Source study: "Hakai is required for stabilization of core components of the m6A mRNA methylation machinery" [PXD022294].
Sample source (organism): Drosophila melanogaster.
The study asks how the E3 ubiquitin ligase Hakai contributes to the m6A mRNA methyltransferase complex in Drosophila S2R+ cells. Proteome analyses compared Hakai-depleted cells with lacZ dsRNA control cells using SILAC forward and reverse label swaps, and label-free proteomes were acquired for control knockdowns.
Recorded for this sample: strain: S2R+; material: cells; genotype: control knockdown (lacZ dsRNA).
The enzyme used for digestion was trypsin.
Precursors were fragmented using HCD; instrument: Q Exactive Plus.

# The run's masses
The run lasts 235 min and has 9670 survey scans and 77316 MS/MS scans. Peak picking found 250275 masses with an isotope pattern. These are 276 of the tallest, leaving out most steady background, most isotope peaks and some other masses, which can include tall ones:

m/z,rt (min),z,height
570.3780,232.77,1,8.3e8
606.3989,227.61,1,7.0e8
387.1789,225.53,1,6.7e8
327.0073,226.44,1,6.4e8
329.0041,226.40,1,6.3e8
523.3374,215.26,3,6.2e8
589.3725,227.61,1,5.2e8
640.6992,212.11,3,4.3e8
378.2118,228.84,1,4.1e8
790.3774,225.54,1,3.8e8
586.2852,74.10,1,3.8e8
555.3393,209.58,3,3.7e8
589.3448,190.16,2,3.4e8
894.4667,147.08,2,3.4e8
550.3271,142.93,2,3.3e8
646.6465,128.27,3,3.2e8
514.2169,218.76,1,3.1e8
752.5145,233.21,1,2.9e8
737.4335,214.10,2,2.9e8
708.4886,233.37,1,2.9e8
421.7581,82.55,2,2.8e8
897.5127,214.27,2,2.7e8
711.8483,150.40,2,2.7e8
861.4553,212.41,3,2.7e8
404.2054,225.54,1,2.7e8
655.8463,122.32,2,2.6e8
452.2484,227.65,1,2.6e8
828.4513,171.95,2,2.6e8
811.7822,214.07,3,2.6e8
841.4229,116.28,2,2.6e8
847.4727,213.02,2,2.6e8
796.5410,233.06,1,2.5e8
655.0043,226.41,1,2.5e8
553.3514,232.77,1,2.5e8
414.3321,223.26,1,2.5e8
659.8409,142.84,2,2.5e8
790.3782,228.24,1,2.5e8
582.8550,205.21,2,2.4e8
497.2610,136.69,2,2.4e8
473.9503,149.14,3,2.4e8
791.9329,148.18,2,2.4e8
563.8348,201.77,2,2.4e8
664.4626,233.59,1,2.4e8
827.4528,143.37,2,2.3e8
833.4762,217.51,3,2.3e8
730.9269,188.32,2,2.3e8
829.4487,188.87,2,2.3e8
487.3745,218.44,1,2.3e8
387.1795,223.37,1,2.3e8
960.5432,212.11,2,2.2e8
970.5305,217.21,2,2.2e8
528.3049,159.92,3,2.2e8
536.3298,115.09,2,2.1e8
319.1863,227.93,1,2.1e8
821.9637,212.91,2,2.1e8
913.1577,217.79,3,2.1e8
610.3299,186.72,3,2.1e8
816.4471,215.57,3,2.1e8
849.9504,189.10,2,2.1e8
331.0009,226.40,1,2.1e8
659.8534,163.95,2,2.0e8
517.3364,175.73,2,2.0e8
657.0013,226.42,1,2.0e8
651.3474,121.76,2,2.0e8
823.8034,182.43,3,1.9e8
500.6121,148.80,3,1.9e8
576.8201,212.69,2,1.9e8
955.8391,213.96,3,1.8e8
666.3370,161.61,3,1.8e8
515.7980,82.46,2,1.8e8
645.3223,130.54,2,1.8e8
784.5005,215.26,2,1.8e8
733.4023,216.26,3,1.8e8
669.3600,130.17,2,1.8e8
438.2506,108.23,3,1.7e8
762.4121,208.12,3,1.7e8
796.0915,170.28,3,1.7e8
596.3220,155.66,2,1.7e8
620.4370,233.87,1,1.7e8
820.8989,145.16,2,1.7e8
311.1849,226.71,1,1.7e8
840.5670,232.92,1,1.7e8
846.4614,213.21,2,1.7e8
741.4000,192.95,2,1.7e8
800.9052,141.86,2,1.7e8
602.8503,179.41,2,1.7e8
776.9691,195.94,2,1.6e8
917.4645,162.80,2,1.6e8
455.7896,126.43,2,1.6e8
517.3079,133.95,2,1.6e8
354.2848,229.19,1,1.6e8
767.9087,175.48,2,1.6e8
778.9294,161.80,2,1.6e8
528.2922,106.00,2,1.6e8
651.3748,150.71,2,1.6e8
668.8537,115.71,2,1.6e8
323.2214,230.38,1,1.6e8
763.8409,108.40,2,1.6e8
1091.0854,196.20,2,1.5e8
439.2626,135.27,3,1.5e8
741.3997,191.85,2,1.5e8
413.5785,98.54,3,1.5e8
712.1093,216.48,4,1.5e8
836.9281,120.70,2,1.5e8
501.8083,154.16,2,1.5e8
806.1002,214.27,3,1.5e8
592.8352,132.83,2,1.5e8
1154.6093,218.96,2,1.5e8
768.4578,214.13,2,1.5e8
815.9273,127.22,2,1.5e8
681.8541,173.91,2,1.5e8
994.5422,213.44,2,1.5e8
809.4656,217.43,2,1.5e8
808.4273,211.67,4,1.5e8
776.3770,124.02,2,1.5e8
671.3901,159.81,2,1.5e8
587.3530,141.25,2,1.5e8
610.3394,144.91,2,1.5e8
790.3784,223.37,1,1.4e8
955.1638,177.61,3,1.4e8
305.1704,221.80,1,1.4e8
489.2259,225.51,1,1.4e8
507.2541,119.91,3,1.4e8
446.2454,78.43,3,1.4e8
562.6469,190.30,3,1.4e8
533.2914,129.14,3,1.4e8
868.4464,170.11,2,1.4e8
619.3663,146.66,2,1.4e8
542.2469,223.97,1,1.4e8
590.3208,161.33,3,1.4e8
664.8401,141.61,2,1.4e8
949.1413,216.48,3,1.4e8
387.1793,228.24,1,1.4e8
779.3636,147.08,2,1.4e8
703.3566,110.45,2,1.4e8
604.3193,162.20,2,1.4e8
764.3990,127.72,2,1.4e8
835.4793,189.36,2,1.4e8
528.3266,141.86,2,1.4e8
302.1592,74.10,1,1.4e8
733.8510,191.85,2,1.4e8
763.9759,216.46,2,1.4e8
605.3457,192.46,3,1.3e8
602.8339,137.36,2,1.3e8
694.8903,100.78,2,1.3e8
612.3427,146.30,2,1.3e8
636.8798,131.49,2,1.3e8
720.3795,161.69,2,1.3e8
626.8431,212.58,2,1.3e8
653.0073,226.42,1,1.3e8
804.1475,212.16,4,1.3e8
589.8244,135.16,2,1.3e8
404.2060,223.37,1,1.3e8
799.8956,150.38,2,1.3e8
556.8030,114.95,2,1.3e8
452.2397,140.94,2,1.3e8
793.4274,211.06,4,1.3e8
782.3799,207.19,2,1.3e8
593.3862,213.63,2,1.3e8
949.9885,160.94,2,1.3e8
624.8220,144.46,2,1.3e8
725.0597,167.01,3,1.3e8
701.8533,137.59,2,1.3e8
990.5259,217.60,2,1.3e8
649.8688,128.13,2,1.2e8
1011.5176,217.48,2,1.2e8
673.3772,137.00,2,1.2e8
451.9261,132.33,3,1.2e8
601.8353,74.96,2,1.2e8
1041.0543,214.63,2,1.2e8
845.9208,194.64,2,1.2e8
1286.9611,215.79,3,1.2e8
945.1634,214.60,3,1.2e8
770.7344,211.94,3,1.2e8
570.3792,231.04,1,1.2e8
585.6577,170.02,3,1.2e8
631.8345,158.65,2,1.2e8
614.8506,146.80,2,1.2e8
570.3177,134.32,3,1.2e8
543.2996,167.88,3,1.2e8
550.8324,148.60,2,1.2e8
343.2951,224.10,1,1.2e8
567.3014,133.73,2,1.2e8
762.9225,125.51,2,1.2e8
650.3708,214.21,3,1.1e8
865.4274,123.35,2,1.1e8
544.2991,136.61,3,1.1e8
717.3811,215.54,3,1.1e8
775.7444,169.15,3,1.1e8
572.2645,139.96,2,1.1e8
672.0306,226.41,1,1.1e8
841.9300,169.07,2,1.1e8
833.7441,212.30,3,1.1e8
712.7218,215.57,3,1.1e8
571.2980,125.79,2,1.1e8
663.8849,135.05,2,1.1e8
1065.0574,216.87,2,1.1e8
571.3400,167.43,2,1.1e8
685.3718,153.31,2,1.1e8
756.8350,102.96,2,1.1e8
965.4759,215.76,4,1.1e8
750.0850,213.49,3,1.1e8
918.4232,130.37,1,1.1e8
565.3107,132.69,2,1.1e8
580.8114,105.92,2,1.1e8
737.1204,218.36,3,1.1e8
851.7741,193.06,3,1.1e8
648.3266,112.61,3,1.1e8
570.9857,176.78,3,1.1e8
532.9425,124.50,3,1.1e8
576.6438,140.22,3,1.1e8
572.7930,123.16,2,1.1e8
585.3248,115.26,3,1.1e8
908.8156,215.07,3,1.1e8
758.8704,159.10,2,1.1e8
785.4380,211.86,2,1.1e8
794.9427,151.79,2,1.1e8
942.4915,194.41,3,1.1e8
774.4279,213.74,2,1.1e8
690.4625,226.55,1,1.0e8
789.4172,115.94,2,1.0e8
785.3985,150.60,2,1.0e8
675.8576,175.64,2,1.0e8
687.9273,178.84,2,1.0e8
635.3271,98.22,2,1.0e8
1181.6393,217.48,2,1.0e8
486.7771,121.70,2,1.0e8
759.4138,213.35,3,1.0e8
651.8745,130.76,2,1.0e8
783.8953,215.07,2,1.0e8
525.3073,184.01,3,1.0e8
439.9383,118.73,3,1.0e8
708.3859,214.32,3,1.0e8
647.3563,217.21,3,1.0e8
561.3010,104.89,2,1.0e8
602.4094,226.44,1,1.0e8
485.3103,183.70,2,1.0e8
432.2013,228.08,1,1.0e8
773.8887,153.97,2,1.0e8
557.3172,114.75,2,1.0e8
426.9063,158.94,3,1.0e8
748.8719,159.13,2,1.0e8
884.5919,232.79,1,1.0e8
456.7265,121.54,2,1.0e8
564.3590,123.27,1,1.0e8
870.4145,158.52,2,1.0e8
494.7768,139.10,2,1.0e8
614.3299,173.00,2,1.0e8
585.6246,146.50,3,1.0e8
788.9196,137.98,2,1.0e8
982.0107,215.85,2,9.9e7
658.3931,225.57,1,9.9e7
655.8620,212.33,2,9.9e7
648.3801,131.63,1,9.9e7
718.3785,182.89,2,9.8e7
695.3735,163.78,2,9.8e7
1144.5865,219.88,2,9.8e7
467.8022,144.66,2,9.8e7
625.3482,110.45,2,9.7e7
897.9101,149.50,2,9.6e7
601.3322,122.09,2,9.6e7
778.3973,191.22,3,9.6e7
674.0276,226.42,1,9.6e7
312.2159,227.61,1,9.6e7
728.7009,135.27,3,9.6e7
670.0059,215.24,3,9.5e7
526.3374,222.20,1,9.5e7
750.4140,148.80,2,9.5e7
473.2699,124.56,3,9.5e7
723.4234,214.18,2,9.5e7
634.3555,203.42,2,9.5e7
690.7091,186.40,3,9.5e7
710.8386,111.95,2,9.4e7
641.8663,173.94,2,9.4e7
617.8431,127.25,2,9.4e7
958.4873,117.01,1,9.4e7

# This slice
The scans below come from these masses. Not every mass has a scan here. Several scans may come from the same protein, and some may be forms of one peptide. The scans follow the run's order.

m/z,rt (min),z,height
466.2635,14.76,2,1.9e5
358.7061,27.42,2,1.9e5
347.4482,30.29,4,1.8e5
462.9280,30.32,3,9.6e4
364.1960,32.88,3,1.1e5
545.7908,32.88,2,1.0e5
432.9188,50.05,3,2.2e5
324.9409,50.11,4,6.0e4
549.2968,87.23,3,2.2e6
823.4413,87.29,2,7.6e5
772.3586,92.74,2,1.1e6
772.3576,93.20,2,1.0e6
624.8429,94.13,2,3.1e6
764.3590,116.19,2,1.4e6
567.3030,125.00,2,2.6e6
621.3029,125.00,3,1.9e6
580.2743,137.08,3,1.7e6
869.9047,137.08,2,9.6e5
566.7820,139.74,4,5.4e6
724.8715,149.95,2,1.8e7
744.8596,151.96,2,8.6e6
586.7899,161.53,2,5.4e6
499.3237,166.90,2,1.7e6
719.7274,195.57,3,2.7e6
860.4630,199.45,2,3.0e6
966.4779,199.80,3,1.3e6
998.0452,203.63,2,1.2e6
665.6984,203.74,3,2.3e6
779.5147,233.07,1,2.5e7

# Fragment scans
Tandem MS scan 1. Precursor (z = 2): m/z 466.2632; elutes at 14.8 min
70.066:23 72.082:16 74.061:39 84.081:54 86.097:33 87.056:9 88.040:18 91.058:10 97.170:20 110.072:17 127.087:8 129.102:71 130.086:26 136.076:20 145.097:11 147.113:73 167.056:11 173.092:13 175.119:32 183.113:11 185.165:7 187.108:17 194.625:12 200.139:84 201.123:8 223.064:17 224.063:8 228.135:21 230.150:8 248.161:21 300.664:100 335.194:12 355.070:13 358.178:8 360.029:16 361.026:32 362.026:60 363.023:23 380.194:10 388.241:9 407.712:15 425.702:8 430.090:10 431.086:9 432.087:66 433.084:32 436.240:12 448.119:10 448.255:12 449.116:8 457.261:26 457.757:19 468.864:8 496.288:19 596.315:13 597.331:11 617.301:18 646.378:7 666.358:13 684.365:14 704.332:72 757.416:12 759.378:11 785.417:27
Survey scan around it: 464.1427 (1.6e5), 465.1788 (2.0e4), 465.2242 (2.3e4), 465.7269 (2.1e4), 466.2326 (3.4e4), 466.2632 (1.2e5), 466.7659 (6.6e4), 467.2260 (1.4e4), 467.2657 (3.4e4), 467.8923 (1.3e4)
Best match: REPITSTK
Assignment confidence: 0.99
Fragment matches: 147.113 -> y1; 129.102 -> y1-H2O; 84.081 -> imm. K-NH3; 74.061 -> imm. T; 86.097 -> imm. L/I; 785.417 -> b7; 130.086 -> y1-NH3; 457.261 -> precursor-H2O 2+; 70.066 -> imm. P; 248.161 -> y2; 496.288 -> b4; 684.365 -> b6; 666.358 -> b6-H2O; 757.416 -> y7-H2O; 335.194 -> y3; 436.240 -> y4; 597.331 -> b5; 230.150 -> y2-H2O; 646.378 -> y6

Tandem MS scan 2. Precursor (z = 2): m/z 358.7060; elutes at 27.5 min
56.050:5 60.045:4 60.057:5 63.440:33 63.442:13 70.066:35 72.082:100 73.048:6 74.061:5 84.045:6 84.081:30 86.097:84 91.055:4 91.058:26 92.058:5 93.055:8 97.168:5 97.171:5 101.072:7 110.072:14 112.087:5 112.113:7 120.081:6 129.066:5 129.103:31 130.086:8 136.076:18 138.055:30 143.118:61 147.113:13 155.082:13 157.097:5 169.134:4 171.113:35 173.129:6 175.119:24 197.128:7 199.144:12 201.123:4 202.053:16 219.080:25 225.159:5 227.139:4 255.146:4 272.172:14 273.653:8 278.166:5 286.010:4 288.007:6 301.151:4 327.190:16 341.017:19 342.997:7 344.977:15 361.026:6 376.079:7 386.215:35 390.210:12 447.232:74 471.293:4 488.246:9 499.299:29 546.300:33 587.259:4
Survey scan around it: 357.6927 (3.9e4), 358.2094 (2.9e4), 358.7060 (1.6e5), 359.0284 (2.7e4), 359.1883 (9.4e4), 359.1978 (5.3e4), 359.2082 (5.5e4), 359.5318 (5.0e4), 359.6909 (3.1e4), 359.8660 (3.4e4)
Best match: GLVGGSAR
Assignment confidence: 0.55
Fragment matches: 72.082 -> imm. V; 86.097 -> imm. L/I; 447.232 -> y5; 143.118 -> a2; 171.113 -> b2; 546.300 -> y6; 129.103 -> VG-CO internal; 175.119 -> y1; 390.210 -> y4; 273.653 -> y6 2+; 157.097 -> VG internal; 112.087 -> imm. R-NH3; 60.045 -> imm. S; 301.151 -> VGGS internal

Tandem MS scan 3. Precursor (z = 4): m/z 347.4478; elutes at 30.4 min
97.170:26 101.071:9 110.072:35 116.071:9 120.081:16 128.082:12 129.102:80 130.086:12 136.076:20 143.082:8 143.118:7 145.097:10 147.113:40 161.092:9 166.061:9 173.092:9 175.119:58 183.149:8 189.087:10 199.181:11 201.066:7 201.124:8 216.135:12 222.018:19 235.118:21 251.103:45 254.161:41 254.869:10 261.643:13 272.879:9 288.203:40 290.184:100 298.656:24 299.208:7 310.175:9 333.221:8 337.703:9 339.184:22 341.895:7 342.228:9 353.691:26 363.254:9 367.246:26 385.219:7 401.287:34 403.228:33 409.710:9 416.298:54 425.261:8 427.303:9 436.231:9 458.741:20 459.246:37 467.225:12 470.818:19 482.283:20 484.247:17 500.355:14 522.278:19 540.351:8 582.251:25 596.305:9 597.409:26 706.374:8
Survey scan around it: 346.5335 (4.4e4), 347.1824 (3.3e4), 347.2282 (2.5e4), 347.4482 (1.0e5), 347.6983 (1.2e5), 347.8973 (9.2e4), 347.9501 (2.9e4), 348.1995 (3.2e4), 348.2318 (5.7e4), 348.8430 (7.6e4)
Best match: RPLSQVSHGHLR
Assignment confidence: 0.99
Fragment matches: 175.119 -> y1; 254.161 -> b2; 288.203 -> y2; 110.072 -> imm. H; 403.228 -> y7 2+; 353.691 -> y6 2+; 367.246 -> b3; 458.741 -> y8-NH3 2+; 482.283 -> y4; 310.175 -> y5 2+; 101.071 -> imm. Q; 706.374 -> y6; 425.261 -> y3

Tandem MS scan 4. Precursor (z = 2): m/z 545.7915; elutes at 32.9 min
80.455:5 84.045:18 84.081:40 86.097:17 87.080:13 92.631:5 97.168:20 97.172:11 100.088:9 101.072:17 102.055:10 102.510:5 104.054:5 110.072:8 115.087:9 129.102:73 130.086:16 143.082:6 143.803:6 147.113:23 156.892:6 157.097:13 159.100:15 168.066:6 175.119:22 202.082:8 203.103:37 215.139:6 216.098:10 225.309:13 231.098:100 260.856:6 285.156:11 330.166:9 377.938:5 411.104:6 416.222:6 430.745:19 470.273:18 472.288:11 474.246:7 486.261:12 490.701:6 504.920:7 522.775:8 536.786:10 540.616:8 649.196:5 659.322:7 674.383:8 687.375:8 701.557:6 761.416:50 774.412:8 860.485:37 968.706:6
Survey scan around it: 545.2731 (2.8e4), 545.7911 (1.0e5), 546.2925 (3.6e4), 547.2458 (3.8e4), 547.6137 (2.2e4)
Best match: TEVSEIREK
Assignment confidence: 0.99
Fragment matches: 231.098 -> b2; 129.102 -> y1-H2O; 761.416 -> y6; 84.081 -> imm. K-NH3; 860.485 -> y7; 203.103 -> a2; 147.113 -> y1; 430.745 -> y7 2+; 84.045 -> imm. E-H2O; 86.097 -> imm. L/I; 130.086 -> y1-NH3; 486.261 -> y8-H2O 2+; 536.786 -> precursor-H2O 2+; 102.055 -> imm. E; 330.166 -> b3; 674.383 -> y5; 659.322 -> b6

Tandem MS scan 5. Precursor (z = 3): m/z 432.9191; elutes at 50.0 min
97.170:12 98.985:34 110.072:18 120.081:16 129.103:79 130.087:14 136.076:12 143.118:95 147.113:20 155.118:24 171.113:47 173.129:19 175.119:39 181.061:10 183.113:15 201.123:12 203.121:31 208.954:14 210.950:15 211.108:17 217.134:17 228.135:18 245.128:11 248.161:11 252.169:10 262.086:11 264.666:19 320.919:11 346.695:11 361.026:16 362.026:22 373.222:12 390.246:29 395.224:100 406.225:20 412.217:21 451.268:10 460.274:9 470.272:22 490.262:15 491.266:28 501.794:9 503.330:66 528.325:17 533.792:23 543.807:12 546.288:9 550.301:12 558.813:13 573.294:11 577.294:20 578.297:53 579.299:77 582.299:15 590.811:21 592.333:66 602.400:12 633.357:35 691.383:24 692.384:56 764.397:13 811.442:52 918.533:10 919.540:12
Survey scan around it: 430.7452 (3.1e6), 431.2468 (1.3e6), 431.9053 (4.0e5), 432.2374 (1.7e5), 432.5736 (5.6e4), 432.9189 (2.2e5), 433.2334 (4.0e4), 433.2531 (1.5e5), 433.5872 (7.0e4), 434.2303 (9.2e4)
Best match: IPFKPGEPQKR
Assignment confidence: 0.99
Fragment matches: 395.224 -> y10 3+; 592.333 -> y10 2+; 811.442 -> y7; 175.119 -> y1; 470.272 -> y8 2+; 406.225 -> y7 2+; 264.666 -> y4 2+; 528.325 -> y4; 120.081 -> imm. F; 543.807 -> y9 2+
Probably co-isolated: LNM(+15.99)TNTVLSKR [z=3] - 228.135 -> b2; 390.246 -> y3; 503.330 -> y4; 602.400 -> y5; 918.533 -> y8

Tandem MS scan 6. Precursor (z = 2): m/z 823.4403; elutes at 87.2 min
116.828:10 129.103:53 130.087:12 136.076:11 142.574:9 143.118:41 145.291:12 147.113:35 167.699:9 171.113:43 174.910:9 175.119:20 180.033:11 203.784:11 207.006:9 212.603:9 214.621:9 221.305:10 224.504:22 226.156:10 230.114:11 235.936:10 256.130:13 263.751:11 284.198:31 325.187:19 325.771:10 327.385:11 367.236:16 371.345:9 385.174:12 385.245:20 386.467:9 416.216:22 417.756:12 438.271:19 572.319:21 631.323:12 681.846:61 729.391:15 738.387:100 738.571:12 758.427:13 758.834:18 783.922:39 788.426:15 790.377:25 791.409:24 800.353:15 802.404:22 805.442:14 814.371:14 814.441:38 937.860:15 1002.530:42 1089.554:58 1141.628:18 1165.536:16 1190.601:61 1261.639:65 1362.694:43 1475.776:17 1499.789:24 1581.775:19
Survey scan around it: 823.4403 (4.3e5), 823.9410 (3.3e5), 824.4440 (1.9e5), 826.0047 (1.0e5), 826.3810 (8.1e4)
Best match: AVLTATSSLTERGPDK
Assignment confidence: 0.99
Fragment matches: 738.387 -> y14 2+; 1261.639 -> y12; 681.846 -> y13 2+; 1190.601 -> y11; 1089.554 -> y10; 129.103 -> y1-H2O; 1362.694 -> y13; 171.113 -> b2; 1002.530 -> y9; 143.118 -> a2; 814.441 -> precursor-H2O 2+; 147.113 -> y1; 284.198 -> b3; 1499.789 -> b15; 416.216 -> y4; 802.404 -> y7; 572.319 -> y5; 385.245 -> b4; 438.271 -> b5-H2O; 1475.776 -> y14; 367.236 -> b4-H2O; 729.391 -> y14-H2O 2+; 130.087 -> y1-NH3; 631.323 -> y12 2+

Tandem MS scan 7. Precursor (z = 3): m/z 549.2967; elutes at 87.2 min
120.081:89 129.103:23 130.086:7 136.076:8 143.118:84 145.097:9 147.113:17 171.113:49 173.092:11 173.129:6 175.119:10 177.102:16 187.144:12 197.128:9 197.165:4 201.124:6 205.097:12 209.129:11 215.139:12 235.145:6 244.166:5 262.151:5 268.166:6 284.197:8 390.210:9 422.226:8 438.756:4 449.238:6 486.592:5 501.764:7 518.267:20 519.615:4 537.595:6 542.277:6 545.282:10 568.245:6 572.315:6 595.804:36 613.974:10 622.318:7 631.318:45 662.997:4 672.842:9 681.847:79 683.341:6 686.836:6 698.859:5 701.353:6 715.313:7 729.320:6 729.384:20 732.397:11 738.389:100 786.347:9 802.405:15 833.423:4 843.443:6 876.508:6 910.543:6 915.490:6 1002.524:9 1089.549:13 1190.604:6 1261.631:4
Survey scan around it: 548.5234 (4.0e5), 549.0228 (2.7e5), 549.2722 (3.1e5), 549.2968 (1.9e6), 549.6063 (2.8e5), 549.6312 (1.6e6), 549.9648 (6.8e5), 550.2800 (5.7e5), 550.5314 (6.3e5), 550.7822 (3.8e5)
The same neutral mass as scan 6, in a different charge state and at about the same time. Shared peaks include scan 6's y7, y9, y10, y11, y12, y12 2+, y13 2+ and y14 2+.
Best match: AVLTATSSLTERGPDK
Assignment confidence: 0.99
Fragment matches: 738.389 -> y14 2+; 143.118 -> a2; 681.847 -> y13 2+; 171.113 -> b2; 631.318 -> y12 2+; 595.804 -> y11 2+; 129.103 -> y1-H2O; 729.384 -> y14-H2O 2+; 147.113 -> y1; 802.405 -> y7; 1089.549 -> y10; 215.139 -> LT internal; 187.144 -> LT-CO internal; 173.092 -> TA internal; 545.282 -> y10 2+; 672.842 -> y13-H2O 2+; 197.128 -> LT-H2O internal; 1002.524 -> y9; 145.097 -> TA-CO internal; 284.197 -> b3; 130.086 -> y1-NH3; 501.764 -> y9 2+; 622.318 -> y12-H2O 2+; 201.124 -> SL internal; 1190.604 -> y11; 173.129 -> SL-CO internal; 915.490 -> y8; 701.353 -> y6; 572.315 -> y5; 683.341 -> y6-H2O; 1261.631 -> y12
Probably co-isolated: KYEM(+15.99)FAQTLQQSR [z=3] - 175.119 -> y1; 262.151 -> y2; 390.210 -> y3; 518.267 -> y4; 568.245 -> b4; 715.313 -> b5; 732.397 -> y6; 786.347 -> b6

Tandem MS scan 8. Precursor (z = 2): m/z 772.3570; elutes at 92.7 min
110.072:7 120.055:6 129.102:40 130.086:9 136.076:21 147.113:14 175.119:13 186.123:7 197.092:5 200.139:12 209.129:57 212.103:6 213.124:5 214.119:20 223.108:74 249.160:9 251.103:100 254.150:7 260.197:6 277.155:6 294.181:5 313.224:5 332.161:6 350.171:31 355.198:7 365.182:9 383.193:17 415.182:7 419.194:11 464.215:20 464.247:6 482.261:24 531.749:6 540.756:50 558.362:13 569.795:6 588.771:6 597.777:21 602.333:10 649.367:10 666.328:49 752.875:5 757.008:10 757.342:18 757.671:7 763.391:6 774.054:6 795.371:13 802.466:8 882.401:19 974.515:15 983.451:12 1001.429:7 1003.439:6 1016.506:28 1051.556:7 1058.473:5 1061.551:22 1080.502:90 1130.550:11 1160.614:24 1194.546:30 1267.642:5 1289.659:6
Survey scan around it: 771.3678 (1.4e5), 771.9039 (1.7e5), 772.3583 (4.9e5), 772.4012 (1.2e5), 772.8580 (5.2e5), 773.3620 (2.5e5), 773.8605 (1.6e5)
Best match: SYVNPTSEPQM(+15.99)FK
Assignment confidence: 0.99
Fragment matches: 251.103 -> b2; 1080.502 -> y9; 223.108 -> a2; 540.756 -> y9 2+; 666.328 -> y5; 129.102 -> y1-H2O; 350.171 -> b3; 1194.546 -> y10; 1016.506 -> y9-CH4SO; 136.076 -> imm. Y; 597.777 -> y10 2+; 214.119 -> VN internal; 464.215 -> b4; 882.401 -> y7; 147.113 -> y1; 795.371 -> y6; 983.451 -> y8; 1130.550 -> y10-CH4SO; 602.333 -> y5-CH4SO; 130.086 -> y1-NH3; 415.182 -> PTSE internal; 186.123 -> VN-CO internal; 277.155 -> y2-NH3; 212.103 -> NP internal; 588.771 -> y10-H2O 2+; 332.161 -> b3-H2O; 531.749 -> y9-H2O 2+; 294.181 -> y2

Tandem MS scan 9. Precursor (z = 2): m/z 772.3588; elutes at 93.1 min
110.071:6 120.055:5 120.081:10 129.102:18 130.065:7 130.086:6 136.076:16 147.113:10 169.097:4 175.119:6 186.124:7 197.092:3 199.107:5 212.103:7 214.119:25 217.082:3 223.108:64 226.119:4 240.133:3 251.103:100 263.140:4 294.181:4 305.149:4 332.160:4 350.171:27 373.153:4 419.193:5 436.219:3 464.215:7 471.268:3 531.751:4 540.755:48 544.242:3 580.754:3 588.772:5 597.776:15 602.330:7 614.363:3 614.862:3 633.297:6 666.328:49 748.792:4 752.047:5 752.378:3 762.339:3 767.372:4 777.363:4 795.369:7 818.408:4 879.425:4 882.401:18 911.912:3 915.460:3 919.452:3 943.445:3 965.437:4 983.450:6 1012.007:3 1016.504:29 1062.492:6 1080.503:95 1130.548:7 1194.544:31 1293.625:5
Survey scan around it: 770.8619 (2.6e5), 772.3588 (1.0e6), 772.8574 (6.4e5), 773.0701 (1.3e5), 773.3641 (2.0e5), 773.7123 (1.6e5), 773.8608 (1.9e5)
Same precursor as scan 8 and at about the same time. Shared peaks include that scan's y5, y6, y7, y8, y9, y9 2+, y10 and y10 2+.
Best match: SYVNPTSEPQM(+15.99)FK
Assignment confidence: 0.99
Fragment matches: 251.103 -> b2; 1080.503 -> y9; 223.108 -> a2; 666.328 -> y5; 540.755 -> y9 2+; 1194.544 -> y10; 1016.504 -> y9-CH4SO; 350.171 -> b3; 214.119 -> VN internal; 129.102 -> y1-H2O; 882.401 -> y7; 136.076 -> imm. Y; 597.776 -> y10 2+; 120.081 -> imm. F; 147.113 -> y1; 1130.548 -> y10-CH4SO; 464.215 -> b4; 602.330 -> y5-CH4SO; 212.103 -> NP internal; 186.124 -> VN-CO internal; 795.369 -> y6; 983.450 -> y8; 130.086 -> y1-NH3; 1062.492 -> y9-H2O; 588.772 -> y10-H2O 2+; 1293.625 -> y11; 199.107 -> PT internal; 818.408 -> y7-CH4SO; 777.363 -> y6-H2O; 965.437 -> y8-H2O; 531.751 -> y9-H2O 2+; 226.119 -> PQ internal; 373.153 -> PQM(+15.99) internal; 263.140 -> YV internal; 332.160 -> b3-H2O; 294.181 -> y2; 919.452 -> y8-CH4SO; 217.082 -> SE internal; 544.242 -> b5-NH3; 436.219 -> a4

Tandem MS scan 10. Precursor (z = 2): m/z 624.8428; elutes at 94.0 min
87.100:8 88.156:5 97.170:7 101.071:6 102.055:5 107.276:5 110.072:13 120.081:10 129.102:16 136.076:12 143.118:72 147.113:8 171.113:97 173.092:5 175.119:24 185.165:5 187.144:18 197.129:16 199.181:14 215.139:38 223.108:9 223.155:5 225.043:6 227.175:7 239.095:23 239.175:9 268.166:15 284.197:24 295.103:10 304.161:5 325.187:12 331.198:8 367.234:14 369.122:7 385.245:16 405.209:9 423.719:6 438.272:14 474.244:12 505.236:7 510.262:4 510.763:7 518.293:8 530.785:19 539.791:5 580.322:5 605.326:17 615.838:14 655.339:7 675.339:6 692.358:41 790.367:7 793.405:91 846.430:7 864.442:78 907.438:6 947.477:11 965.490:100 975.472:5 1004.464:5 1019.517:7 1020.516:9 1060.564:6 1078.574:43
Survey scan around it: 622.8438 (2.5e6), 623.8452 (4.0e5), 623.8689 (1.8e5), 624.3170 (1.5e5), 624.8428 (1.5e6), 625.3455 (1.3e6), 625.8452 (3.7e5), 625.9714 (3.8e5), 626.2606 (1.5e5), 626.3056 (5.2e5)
Against scan 6, the neutral mass is about 397.19 Da lighter. Shared peaks include that scan's b2, b3 and b4. Moved by the same mass: that scan's y5 to 175.119 (y1 here), y7 to 405.209 (y3 here), y9 to 605.326 (y5 here), y10 to 692.358 (y6 here), y11 to 793.405 (y7 here).
Best match: AVLTATSSLTER
Assignment confidence: 0.99
Fragment matches: 965.490 -> y9; 171.113 -> b2; 793.405 -> y7; 864.442 -> y8; 143.118 -> a2; 1078.574 -> y10; 692.358 -> y6; 215.139 -> LT internal; 175.119 -> y1; 284.197 -> b3; 530.785 -> y10-H2O 2+; 187.144 -> LT-CO internal; 605.326 -> y5; 385.245 -> b4; 197.129 -> LT-H2O internal; 367.234 -> b4-H2O; 438.272 -> b5-H2O; 615.838 -> precursor-H2O 2+; 474.244 -> y9-H2O 2+; 947.477 -> y9-H2O; 405.209 -> y3; 518.293 -> y4; 846.430 -> y8-H2O; 1060.564 -> y10-H2O; 423.719 -> y8-H2O 2+; 539.791 -> y10 2+; 173.092 -> TA internal; 580.322 -> y11-H2O 2+; 304.161 -> y2; 102.055 -> imm. E

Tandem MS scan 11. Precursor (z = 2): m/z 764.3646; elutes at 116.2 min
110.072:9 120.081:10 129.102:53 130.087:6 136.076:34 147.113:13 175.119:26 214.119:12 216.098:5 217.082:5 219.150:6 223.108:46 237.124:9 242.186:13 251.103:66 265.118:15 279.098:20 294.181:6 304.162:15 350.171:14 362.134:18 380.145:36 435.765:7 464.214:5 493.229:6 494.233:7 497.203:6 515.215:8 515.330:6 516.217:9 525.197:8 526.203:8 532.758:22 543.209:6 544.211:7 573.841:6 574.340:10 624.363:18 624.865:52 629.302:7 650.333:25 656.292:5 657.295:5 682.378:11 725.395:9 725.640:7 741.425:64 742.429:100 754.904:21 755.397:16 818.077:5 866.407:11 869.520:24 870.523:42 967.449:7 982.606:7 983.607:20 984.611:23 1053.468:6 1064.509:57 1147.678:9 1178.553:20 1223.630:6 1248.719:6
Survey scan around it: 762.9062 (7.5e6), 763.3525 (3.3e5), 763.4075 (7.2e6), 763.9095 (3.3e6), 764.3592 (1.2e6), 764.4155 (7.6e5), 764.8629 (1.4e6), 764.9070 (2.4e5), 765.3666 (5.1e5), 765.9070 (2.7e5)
Compared with scan 8, the neutral mass is about 15.98 Da lighter. The peaks in common include that scan's b2, b3, b4, y1 and y2. Moved by the same mass, divided by the ion's charge: scan 8's y5 to 650.333, y7 to 866.407, y8 to 967.449, y9 to 1064.509, y9 2+ to 532.758.
Best match: SYVNPTSEPQMFK
Assignment confidence: 0.99
Fragment matches: 251.103 -> b2; 1064.509 -> y9; 129.102 -> y1-H2O; 223.108 -> a2; 136.076 -> imm. Y; 650.333 -> y5; 532.758 -> y9 2+; 1178.553 -> y10; 350.171 -> b3; 147.113 -> y1; 866.407 -> y7; 120.081 -> imm. F; 967.449 -> y8; 130.087 -> y1-NH3; 294.181 -> y2; 464.214 -> b4
Probably co-isolated: YDTYLKPEQVLR [z=2] - 175.119 -> y1; 279.098 -> b2; 380.145 -> b3; 515.330 -> y4; 543.209 -> b4; 656.292 -> b5; 741.425 -> y6; 869.520 -> y7; 982.606 -> y8

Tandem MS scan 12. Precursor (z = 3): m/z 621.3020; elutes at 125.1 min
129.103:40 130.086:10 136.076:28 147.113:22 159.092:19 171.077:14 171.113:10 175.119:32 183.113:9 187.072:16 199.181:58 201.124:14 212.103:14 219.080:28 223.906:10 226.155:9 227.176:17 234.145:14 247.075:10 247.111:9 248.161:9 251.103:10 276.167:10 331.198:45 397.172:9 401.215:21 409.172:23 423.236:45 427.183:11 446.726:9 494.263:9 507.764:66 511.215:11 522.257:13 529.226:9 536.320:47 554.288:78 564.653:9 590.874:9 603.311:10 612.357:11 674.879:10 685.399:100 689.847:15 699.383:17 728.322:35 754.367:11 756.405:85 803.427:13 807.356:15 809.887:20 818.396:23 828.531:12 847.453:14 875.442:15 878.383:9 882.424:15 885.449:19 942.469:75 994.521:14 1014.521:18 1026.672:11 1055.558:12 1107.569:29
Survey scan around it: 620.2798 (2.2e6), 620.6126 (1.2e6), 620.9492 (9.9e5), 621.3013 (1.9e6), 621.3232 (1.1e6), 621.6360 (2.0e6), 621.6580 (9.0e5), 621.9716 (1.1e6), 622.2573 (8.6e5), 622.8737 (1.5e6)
Best match: VM(+15.99)KDSTELGEGYLFTR
Assignment confidence: 0.99
Fragment matches: 756.405 -> y6; 942.469 -> y8; 536.320 -> y4; 423.236 -> y3; 175.119 -> y1; 136.076 -> imm. Y; 885.449 -> y7; 699.383 -> y5; 807.356 -> b7; 1055.558 -> y9; 276.167 -> y2; 247.111 -> b2; 183.113 -> b2-CH4SO

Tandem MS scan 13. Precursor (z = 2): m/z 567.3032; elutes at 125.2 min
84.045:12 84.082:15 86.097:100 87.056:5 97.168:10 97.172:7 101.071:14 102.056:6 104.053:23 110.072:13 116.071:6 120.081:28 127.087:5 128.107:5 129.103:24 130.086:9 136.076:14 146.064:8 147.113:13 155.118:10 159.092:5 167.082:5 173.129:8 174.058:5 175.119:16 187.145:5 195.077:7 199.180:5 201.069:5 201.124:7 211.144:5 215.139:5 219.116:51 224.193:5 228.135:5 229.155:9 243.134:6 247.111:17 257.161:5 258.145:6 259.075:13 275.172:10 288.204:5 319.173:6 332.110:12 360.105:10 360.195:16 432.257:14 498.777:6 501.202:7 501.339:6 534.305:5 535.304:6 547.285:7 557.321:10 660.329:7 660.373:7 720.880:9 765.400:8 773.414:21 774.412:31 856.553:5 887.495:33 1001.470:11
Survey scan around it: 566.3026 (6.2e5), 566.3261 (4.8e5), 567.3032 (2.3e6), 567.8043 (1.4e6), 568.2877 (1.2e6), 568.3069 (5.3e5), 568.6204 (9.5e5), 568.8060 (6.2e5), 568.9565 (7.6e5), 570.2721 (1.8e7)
Best match: M(+15.99)VLNLDLGSR
Assignment confidence: 0.99
Fragment matches: 86.097 -> imm. L/I; 219.116 -> a2; 887.495 -> y8; 774.412 -> y7; 104.053 -> imm. M; 247.111 -> b2; 360.195 -> b3; 175.119 -> y1; 432.257 -> y4; 660.373 -> y6; 547.285 -> y5; 258.145 -> LGS internal; 319.173 -> y3; 535.304 -> precursor-CH4SO 2+; 228.135 -> LN internal; 87.056 -> imm. N

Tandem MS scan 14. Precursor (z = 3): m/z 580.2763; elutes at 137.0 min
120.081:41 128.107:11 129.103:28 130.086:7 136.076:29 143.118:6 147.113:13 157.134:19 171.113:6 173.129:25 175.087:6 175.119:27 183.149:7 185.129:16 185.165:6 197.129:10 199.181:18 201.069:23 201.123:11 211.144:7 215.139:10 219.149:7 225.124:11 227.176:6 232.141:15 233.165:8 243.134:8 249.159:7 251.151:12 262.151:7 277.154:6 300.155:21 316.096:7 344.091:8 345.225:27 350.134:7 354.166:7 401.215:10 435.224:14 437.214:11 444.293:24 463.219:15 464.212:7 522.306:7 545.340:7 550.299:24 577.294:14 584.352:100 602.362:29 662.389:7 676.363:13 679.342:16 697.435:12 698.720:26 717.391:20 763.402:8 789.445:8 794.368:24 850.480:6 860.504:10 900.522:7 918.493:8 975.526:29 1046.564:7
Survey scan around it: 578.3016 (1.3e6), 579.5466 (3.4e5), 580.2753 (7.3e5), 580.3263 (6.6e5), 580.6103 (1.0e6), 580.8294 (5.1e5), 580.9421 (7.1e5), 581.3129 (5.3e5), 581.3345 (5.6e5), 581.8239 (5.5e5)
Best match: HLEGLEDC(+125.05)DGTVLGR
Assignment confidence: 0.99
Fragment matches: 584.352 -> y6-H2O; 602.362 -> y6; 345.225 -> y3; 175.119 -> y1; 550.299 -> b5; 794.368 -> b7; 444.293 -> y4; 717.391 -> y7; 679.342 -> b6; 232.141 -> y2; 251.151 -> b2; 437.214 -> b4; 545.340 -> y5; 522.306 -> a5
Probably co-isolated: LADYIPQLAR [z=2] - 185.129 -> b2; 300.155 -> b3; 463.219 -> b4; 697.435 -> y6; 860.504 -> y7; 975.526 -> y8; 1046.564 -> y9

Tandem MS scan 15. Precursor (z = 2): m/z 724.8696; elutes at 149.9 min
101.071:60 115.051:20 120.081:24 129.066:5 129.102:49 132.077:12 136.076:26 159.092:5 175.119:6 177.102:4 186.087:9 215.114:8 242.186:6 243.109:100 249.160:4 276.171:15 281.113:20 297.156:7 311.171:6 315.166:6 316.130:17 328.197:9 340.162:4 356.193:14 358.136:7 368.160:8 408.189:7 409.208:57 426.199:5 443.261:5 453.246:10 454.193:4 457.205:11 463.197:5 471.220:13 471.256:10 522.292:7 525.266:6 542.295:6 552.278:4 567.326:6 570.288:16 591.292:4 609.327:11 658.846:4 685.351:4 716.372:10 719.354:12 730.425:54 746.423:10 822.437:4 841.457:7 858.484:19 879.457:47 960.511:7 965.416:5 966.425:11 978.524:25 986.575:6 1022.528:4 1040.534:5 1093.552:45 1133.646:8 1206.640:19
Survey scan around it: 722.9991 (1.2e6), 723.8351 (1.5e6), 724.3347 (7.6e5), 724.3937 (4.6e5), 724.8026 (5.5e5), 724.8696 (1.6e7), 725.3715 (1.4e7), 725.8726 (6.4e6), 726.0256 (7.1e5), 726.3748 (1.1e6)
Best match: GGQIDVGVNSIKFD
Assignment confidence: 0.99
Fragment matches: 243.109 -> b3; 101.071 -> imm. Q; 409.208 -> y3; 879.457 -> y8; 1093.552 -> y10; 978.524 -> y9; 120.081 -> imm. F; 115.051 -> b2; 281.113 -> y2; 1206.640 -> y11; 570.288 -> b6; 276.171 -> KF internal; 356.193 -> b4; 471.220 -> b5; 609.327 -> y5; 328.197 -> a4; 186.087 -> GQ internal; 215.114 -> a3; 522.292 -> y4; 297.156 -> NSI-H2O internal; 960.511 -> y9-H2O; 315.166 -> NSI internal; 242.186 -> IK internal; 542.295 -> a6; 1040.534 -> b11; 443.261 -> NSIK internal; 1022.528 -> b11-H2O; 454.193 -> b5-NH3; 658.846 -> y12-H2O 2+; 822.437 -> y7; 552.278 -> b6-H2O
Probably co-isolated: WEFKQPTPFLR [z=2] - 175.119 -> y1; 316.130 -> b2; 463.197 -> b3; 591.292 -> b4; 719.354 -> b5; 730.425 -> y6; 858.484 -> y7; 986.575 -> y8; 1133.646 -> y9

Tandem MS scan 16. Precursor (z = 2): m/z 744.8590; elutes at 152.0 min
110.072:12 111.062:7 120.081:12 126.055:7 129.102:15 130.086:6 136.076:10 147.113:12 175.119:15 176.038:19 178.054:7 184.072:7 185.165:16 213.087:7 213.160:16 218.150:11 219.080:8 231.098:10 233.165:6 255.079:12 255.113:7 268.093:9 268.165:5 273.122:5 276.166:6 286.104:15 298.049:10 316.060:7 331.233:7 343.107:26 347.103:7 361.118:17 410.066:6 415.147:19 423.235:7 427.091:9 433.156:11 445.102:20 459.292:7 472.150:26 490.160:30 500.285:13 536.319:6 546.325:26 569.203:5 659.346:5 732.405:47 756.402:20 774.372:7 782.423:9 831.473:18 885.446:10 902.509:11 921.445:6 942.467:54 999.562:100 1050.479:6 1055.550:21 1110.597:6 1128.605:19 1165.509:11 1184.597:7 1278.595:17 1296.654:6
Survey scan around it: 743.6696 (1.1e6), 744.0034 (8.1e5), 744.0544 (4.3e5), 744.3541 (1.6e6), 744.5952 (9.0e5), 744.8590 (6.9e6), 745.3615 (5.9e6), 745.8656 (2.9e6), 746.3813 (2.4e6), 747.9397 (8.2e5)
Best match: DSTELGEGYLFTR via the M+1 peak
Assignment confidence: 0.99
Fragment matches: 942.467 -> y8; 1055.550 -> y9; 756.402 -> y6; 415.147 -> b4-H2O; 286.104 -> b3-H2O; 175.119 -> y1; 120.081 -> imm. F; 433.156 -> b4; 136.076 -> imm. Y; 885.446 -> y7; 1184.597 -> y10; 423.235 -> y3; 276.166 -> y2; 536.319 -> y4

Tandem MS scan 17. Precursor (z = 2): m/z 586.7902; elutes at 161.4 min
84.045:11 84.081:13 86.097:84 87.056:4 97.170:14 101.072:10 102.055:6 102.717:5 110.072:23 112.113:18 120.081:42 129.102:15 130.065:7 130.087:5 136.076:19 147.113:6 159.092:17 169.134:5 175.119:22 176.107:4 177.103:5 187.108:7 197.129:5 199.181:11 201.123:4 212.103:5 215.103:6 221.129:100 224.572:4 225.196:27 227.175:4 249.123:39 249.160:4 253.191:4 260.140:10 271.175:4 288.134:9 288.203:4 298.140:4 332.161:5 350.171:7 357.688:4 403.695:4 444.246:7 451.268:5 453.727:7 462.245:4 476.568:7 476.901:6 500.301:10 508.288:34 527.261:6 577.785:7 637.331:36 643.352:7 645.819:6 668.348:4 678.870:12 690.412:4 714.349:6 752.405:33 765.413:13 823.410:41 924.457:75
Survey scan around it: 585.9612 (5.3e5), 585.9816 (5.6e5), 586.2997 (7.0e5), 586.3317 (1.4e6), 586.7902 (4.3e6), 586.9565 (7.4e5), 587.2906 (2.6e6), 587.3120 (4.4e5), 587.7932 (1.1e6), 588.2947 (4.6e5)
Best match: TFTWEGYLR
Assignment confidence: 0.99
Fragment matches: 221.129 -> a2; 86.097 -> imm. L/I; 924.457 -> y7; 120.081 -> imm. F; 823.410 -> y6; 249.123 -> b2; 637.331 -> y5; 508.288 -> y4; 175.119 -> y1; 136.076 -> imm. Y; 159.092 -> imm. W; 84.045 -> imm. E-H2O; 260.140 -> TW-CO internal; 288.134 -> TW internal; 577.785 -> precursor-H2O 2+; 350.171 -> b3; 453.727 -> y7-H2O 2+; 527.261 -> y8-H2O 2+; 102.055 -> imm. E; 332.161 -> b3-H2O; 451.268 -> y3; 403.695 -> y6-NH3 2+; 271.175 -> y2-NH3; 288.203 -> y2

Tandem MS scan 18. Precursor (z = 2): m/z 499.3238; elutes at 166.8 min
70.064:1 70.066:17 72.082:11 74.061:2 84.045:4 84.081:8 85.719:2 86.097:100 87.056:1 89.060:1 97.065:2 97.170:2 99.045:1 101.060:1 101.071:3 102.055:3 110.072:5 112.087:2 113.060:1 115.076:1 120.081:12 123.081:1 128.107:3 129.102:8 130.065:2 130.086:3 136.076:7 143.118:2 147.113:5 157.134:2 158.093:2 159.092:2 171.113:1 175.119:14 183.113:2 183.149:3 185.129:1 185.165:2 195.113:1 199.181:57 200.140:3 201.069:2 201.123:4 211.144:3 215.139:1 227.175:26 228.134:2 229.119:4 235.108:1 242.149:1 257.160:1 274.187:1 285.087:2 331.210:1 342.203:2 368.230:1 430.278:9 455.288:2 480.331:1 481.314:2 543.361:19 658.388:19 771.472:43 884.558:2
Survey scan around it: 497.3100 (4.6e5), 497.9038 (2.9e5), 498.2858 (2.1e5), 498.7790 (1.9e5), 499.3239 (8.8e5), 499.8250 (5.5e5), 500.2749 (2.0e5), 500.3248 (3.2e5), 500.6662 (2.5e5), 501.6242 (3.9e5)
Best match: LIIDLGVVR
Assignment confidence: 0.99
Fragment matches: 86.097 -> imm. L/I; 199.181 -> a2; 771.472 -> y7; 227.175 -> b2; 658.388 -> y6; 543.361 -> y5; 175.119 -> y1; 72.082 -> imm. V; 430.278 -> y4; 229.119 -> ID internal; 201.123 -> ID-CO internal; 143.118 -> LG-CO internal; 884.558 -> y8; 158.093 -> y1-NH3; 112.087 -> imm. R-NH3; 342.203 -> IID internal; 455.288 -> b4; 274.187 -> y2; 171.113 -> LG internal; 257.160 -> y2-NH3

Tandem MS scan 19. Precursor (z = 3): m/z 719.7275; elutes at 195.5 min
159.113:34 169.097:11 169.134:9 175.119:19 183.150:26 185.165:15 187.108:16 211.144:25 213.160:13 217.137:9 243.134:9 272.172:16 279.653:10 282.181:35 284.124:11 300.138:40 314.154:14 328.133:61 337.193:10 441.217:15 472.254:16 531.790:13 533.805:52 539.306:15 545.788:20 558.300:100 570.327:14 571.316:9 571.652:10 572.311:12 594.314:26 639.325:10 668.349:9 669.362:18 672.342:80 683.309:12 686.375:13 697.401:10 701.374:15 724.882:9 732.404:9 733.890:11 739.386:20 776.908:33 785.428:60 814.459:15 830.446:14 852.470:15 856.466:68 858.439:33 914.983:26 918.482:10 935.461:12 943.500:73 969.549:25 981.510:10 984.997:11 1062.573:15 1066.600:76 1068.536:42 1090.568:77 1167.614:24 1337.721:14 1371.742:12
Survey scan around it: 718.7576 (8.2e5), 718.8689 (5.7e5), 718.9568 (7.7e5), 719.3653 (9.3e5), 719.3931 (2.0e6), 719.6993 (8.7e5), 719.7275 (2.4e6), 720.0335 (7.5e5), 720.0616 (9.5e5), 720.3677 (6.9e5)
Best match: YGRNPLLEFPLAINPSGAAR via the M+1 peak
Assignment confidence: 0.99
Fragment matches: 558.300 -> y6; 672.342 -> y7; 1090.568 -> b9; 1066.600 -> y11; 943.500 -> b8; 856.466 -> y9; 785.428 -> y8; 533.805 -> y11 2+; 282.181 -> PLA internal; 594.314 -> b10 2+; 183.150 -> PL-CO internal; 969.549 -> y10; 211.144 -> PL internal; 545.788 -> b9 2+; 175.119 -> y1; 472.254 -> b8 2+; 814.459 -> b7; 1062.573 -> a9; 701.374 -> b6; 686.375 -> b12 2+; 1371.742 -> b12; 279.653 -> y6 2+; 243.134 -> LE internal

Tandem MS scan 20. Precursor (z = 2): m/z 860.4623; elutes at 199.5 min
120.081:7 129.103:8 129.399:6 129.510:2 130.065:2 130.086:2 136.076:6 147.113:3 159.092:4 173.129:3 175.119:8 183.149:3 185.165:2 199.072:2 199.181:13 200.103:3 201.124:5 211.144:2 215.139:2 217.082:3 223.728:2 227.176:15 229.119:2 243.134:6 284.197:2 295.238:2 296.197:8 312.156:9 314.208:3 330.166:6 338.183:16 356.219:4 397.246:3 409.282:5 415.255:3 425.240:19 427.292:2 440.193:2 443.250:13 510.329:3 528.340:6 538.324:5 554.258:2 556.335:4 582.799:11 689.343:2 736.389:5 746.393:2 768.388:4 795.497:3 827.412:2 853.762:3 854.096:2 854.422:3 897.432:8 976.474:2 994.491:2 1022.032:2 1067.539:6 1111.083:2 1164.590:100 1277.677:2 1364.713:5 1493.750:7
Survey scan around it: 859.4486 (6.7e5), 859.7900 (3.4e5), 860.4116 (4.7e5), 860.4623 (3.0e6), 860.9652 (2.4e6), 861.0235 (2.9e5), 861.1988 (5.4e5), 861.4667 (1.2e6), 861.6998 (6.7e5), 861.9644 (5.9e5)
Best match: ILESLPGIETLTDYR
Assignment confidence: 0.99
Fragment matches: 1164.590 -> y10; 425.240 -> b4-H2O; 338.183 -> y2; 227.176 -> b2; 199.181 -> a2; 443.250 -> b4; 582.799 -> y10 2+; 312.156 -> LES-H2O internal; 897.432 -> y7; 175.119 -> y1; 1493.750 -> y13; 243.134 -> LE internal; 528.340 -> a5; 330.166 -> LES internal; 1067.539 -> y9; 136.076 -> imm. Y; 1364.713 -> y12; 201.124 -> SL internal; 538.324 -> b5-H2O; 356.219 -> b3; 556.335 -> b5; 768.388 -> y6; 217.082 -> ES internal; 183.149 -> LP-CO internal; 173.129 -> SL-CO internal; 415.255 -> a4; 1277.677 -> y11; 215.139 -> TL internal; 211.144 -> LP internal; 199.072 -> ES-H2O internal; 554.258 -> y4

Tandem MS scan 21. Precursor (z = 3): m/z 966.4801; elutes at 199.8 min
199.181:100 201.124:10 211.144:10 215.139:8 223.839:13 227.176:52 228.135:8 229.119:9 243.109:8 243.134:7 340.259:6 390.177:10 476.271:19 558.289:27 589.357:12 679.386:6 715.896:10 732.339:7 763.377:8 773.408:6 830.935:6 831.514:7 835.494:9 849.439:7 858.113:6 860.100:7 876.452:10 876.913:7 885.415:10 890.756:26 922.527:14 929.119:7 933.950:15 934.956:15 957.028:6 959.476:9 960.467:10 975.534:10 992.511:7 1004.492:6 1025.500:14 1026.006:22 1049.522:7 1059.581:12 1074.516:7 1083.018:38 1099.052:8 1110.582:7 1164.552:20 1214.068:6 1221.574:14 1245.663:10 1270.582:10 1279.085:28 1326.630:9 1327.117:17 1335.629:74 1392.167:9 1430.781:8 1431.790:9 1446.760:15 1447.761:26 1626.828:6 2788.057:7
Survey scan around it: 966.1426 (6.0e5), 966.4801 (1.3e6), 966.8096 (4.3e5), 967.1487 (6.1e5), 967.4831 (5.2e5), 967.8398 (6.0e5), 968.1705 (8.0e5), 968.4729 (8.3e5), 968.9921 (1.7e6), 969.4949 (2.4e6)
Best match: IILDNYDDQFNDGKWHSFVISIEK via the M+1 peak
Assignment confidence: 0.99
Fragment matches: 199.181 -> a2; 1335.629 -> y22 2+; 227.176 -> b2; 1083.018 -> y18 2+; 1279.085 -> y21 2+; 890.756 -> y22 3+; 1026.006 -> y17 2+ isotope; 1164.552 -> y19 2+; 476.271 -> y4; 1327.117 -> y22-NH3 2+; 1221.574 -> y20 2+; 922.527 -> y8; 1025.500 -> y17 2+; 589.357 -> y5; 1059.581 -> y9; 1270.582 -> y21-NH3 2+; 201.124 -> IS internal; 1245.663 -> y10; 390.177 -> QFN internal; 715.896 -> y12 2+; 960.467 -> precursor-NH3 3+; 1326.630 -> y22-H2O 2+; 959.476 -> y16-NH3 2+; 229.119 -> LD internal; 1431.790 -> y12 isotope; 1392.167 -> y23 2+; 835.494 -> y7; 215.139 -> IE-CO internal; 1430.781 -> y12; 243.134 -> IE internal; 1074.516 -> y18-NH3 2+; 340.259 -> b3; 773.408 -> y13 2+

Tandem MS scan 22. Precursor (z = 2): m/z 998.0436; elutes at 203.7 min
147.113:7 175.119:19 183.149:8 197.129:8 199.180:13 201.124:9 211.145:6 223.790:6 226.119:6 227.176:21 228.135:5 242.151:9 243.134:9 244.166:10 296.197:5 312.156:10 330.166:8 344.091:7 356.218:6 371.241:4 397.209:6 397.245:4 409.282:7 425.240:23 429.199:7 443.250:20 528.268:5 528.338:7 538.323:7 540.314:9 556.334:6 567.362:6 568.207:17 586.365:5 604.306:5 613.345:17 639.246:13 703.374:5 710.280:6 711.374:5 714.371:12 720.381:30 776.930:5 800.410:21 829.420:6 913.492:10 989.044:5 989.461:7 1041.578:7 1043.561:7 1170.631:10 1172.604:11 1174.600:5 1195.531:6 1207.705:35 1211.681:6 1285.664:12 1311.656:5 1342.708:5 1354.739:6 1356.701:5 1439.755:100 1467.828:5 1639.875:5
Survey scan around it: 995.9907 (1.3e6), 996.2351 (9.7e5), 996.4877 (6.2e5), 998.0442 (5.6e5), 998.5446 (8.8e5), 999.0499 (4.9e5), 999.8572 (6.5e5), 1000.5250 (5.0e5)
Relative to scan 20, this peptide measures about 275.16 Da heavier. The peaks in common include that scan's b2, b3, b4 and b5. Shifted by that mass: scan 20's y2 to 613.345 (y4 here), y4 to 829.420 (y6 here), y6 to 1043.561 (y8 here), y7 to 1172.604 (y9 here), y9 to 1342.708 (y11 here).
Best match: ILESLPGIETLTDYRFK
Assignment confidence: 0.99
Fragment matches: 1439.755 -> y12; 720.381 -> y12 2+; 425.240 -> b4-H2O; 227.176 -> b2; 443.250 -> b4; 613.345 -> y4; 199.180 -> a2; 1172.604 -> y9; 312.156 -> LES-H2O internal; 201.124 -> SL internal; 243.134 -> LE internal; 183.149 -> LP-CO internal; 330.166 -> LES internal; 528.338 -> a5; 538.323 -> b5-H2O; 1043.561 -> y8; 147.113 -> y1; 556.334 -> b5; 211.145 -> LP internal; 829.420 -> y6; 356.218 -> b3; 397.209 -> PGIE internal; 711.374 -> y12-H2O 2+; 989.044 -> precursor-H2O 2+; 1342.708 -> y11; 1639.875 -> y14; 776.930 -> y13 2+

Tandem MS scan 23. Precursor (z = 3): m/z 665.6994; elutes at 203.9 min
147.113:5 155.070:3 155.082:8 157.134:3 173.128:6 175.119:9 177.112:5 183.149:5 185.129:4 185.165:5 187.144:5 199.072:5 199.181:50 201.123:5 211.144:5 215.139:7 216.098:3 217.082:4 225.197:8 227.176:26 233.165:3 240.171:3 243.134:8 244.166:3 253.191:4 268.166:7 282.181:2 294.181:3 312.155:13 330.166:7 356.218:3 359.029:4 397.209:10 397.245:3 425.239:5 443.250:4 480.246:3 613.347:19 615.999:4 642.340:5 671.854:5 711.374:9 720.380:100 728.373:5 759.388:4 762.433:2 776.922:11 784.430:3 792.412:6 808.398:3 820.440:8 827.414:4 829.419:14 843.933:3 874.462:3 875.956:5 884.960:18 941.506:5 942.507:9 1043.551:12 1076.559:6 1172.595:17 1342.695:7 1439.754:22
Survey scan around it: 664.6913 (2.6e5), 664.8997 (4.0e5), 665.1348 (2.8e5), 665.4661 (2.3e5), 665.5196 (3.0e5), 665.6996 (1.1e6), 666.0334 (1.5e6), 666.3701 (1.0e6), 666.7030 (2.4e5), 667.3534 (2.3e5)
Same neutral mass as scan 22, at another charge and at about the same time. Shared peaks include scan 22's y4, y6, y8, y9, y11, y12, y12 2+ and y13 2+.
Best match: ILESLPGIETLTDYRFK
Assignment confidence: 0.99
Fragment matches: 720.380 -> y12 2+; 199.181 -> a2; 227.176 -> b2; 1439.754 -> y12; 613.347 -> y4; 884.960 -> y15 2+; 1172.595 -> y9; 829.419 -> y6; 312.155 -> LES-H2O internal; 1043.551 -> y8; 776.922 -> y13 2+; 397.209 -> PGIE internal; 711.374 -> y12-H2O 2+; 942.507 -> y7; 820.440 -> y14 2+; 243.134 -> LE internal; 155.082 -> PG internal; 1342.695 -> y11; 330.166 -> LES internal; 215.139 -> TL internal; 268.166 -> LPG internal; 173.128 -> SL-CO internal; 875.956 -> y15-H2O 2+; 941.506 -> y16 2+; 201.123 -> SL internal; 147.113 -> y1; 425.239 -> b4-H2O; 183.149 -> LP-CO internal; 728.373 -> y5; 671.854 -> y11 2+; 211.144 -> LP internal; 199.072 -> ES-H2O internal; 187.144 -> TL-CO internal; 217.082 -> ES internal; 443.250 -> b4; 356.218 -> b3; 294.181 -> y2

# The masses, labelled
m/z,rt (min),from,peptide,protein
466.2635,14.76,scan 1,REPITSTK,Nrx-IV
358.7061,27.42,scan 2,GLVGGSAR (uncertain),"trr, if the peptide is right"
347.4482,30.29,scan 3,RPLSQVSHGHLR,trr
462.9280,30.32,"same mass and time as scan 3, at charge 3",RPLSQVSHGHLR,trr
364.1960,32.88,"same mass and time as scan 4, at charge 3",TEVSEIREK,trr
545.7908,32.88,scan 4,TEVSEIREK,trr
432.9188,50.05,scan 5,IPFKPGEPQKR,trr
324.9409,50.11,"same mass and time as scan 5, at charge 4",IPFKPGEPQKR,trr
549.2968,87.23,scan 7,AVLTATSSLTERGPDK,Nrx-IV
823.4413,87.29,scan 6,AVLTATSSLTERGPDK,Nrx-IV
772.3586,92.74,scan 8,SYVNPTSEPQM(+15.99)FK,Nrx-IV
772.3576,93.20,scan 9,SYVNPTSEPQM(+15.99)FK,Nrx-IV
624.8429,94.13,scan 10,AVLTATSSLTER,Nrx-IV
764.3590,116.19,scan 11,SYVNPTSEPQMFK,Nrx-IV
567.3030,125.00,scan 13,M(+15.99)VLNLDLGSR,Nrx-IV
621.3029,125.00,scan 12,VM(+15.99)KDSTELGEGYLFTR,Nrx-IV
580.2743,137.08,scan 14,HLEGLEDC(+125.05)DGTVLGR,trr
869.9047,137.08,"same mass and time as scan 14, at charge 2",HLEGLEDC(+125.05)DGTVLGR,trr
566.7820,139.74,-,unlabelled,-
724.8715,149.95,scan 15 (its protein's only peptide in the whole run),GGQIDVGVNSIKFD,Nopp140 (rests on one peptide)
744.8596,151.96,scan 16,DSTELGEGYLFTR via the M+1 peak,Nrx-IV
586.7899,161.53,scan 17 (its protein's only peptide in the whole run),TFTWEGYLR,Sfmbt (rests on one peptide)
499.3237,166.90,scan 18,LIIDLGVVR,a variant or close relative of Nrx-IV
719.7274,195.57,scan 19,YGRNPLLEFPLAINPSGAAR via the M+1 peak,trr
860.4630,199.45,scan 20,ILESLPGIETLTDYR,trr
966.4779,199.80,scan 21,IILDNYDDQFNDGKWHSFVISIEK via the M+1 peak,Nrx-IV
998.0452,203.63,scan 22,ILESLPGIETLTDYRFK,trr
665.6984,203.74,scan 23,ILESLPGIETLTDYRFK,trr
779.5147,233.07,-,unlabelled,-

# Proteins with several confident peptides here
- Scans 1, 6, 7, 8, 9, 10, 11, 12, 13, 16, 18 and 21: 9 peptides of Neurexin-4 (Nrx-IV, Q94887) or of its close relatives.
- Scans 3, 4, 5, 14, 19, 20, 22 and 23: 7 peptides of Histone-lysine N-methyltransferase trr (trr, Q8IRW8). These scans cover residues 1101-1111, 1441-1455, 1692-1703, 2192-2228 and 2327-2335 of its 2431 residues. Scan 2 may belong here too.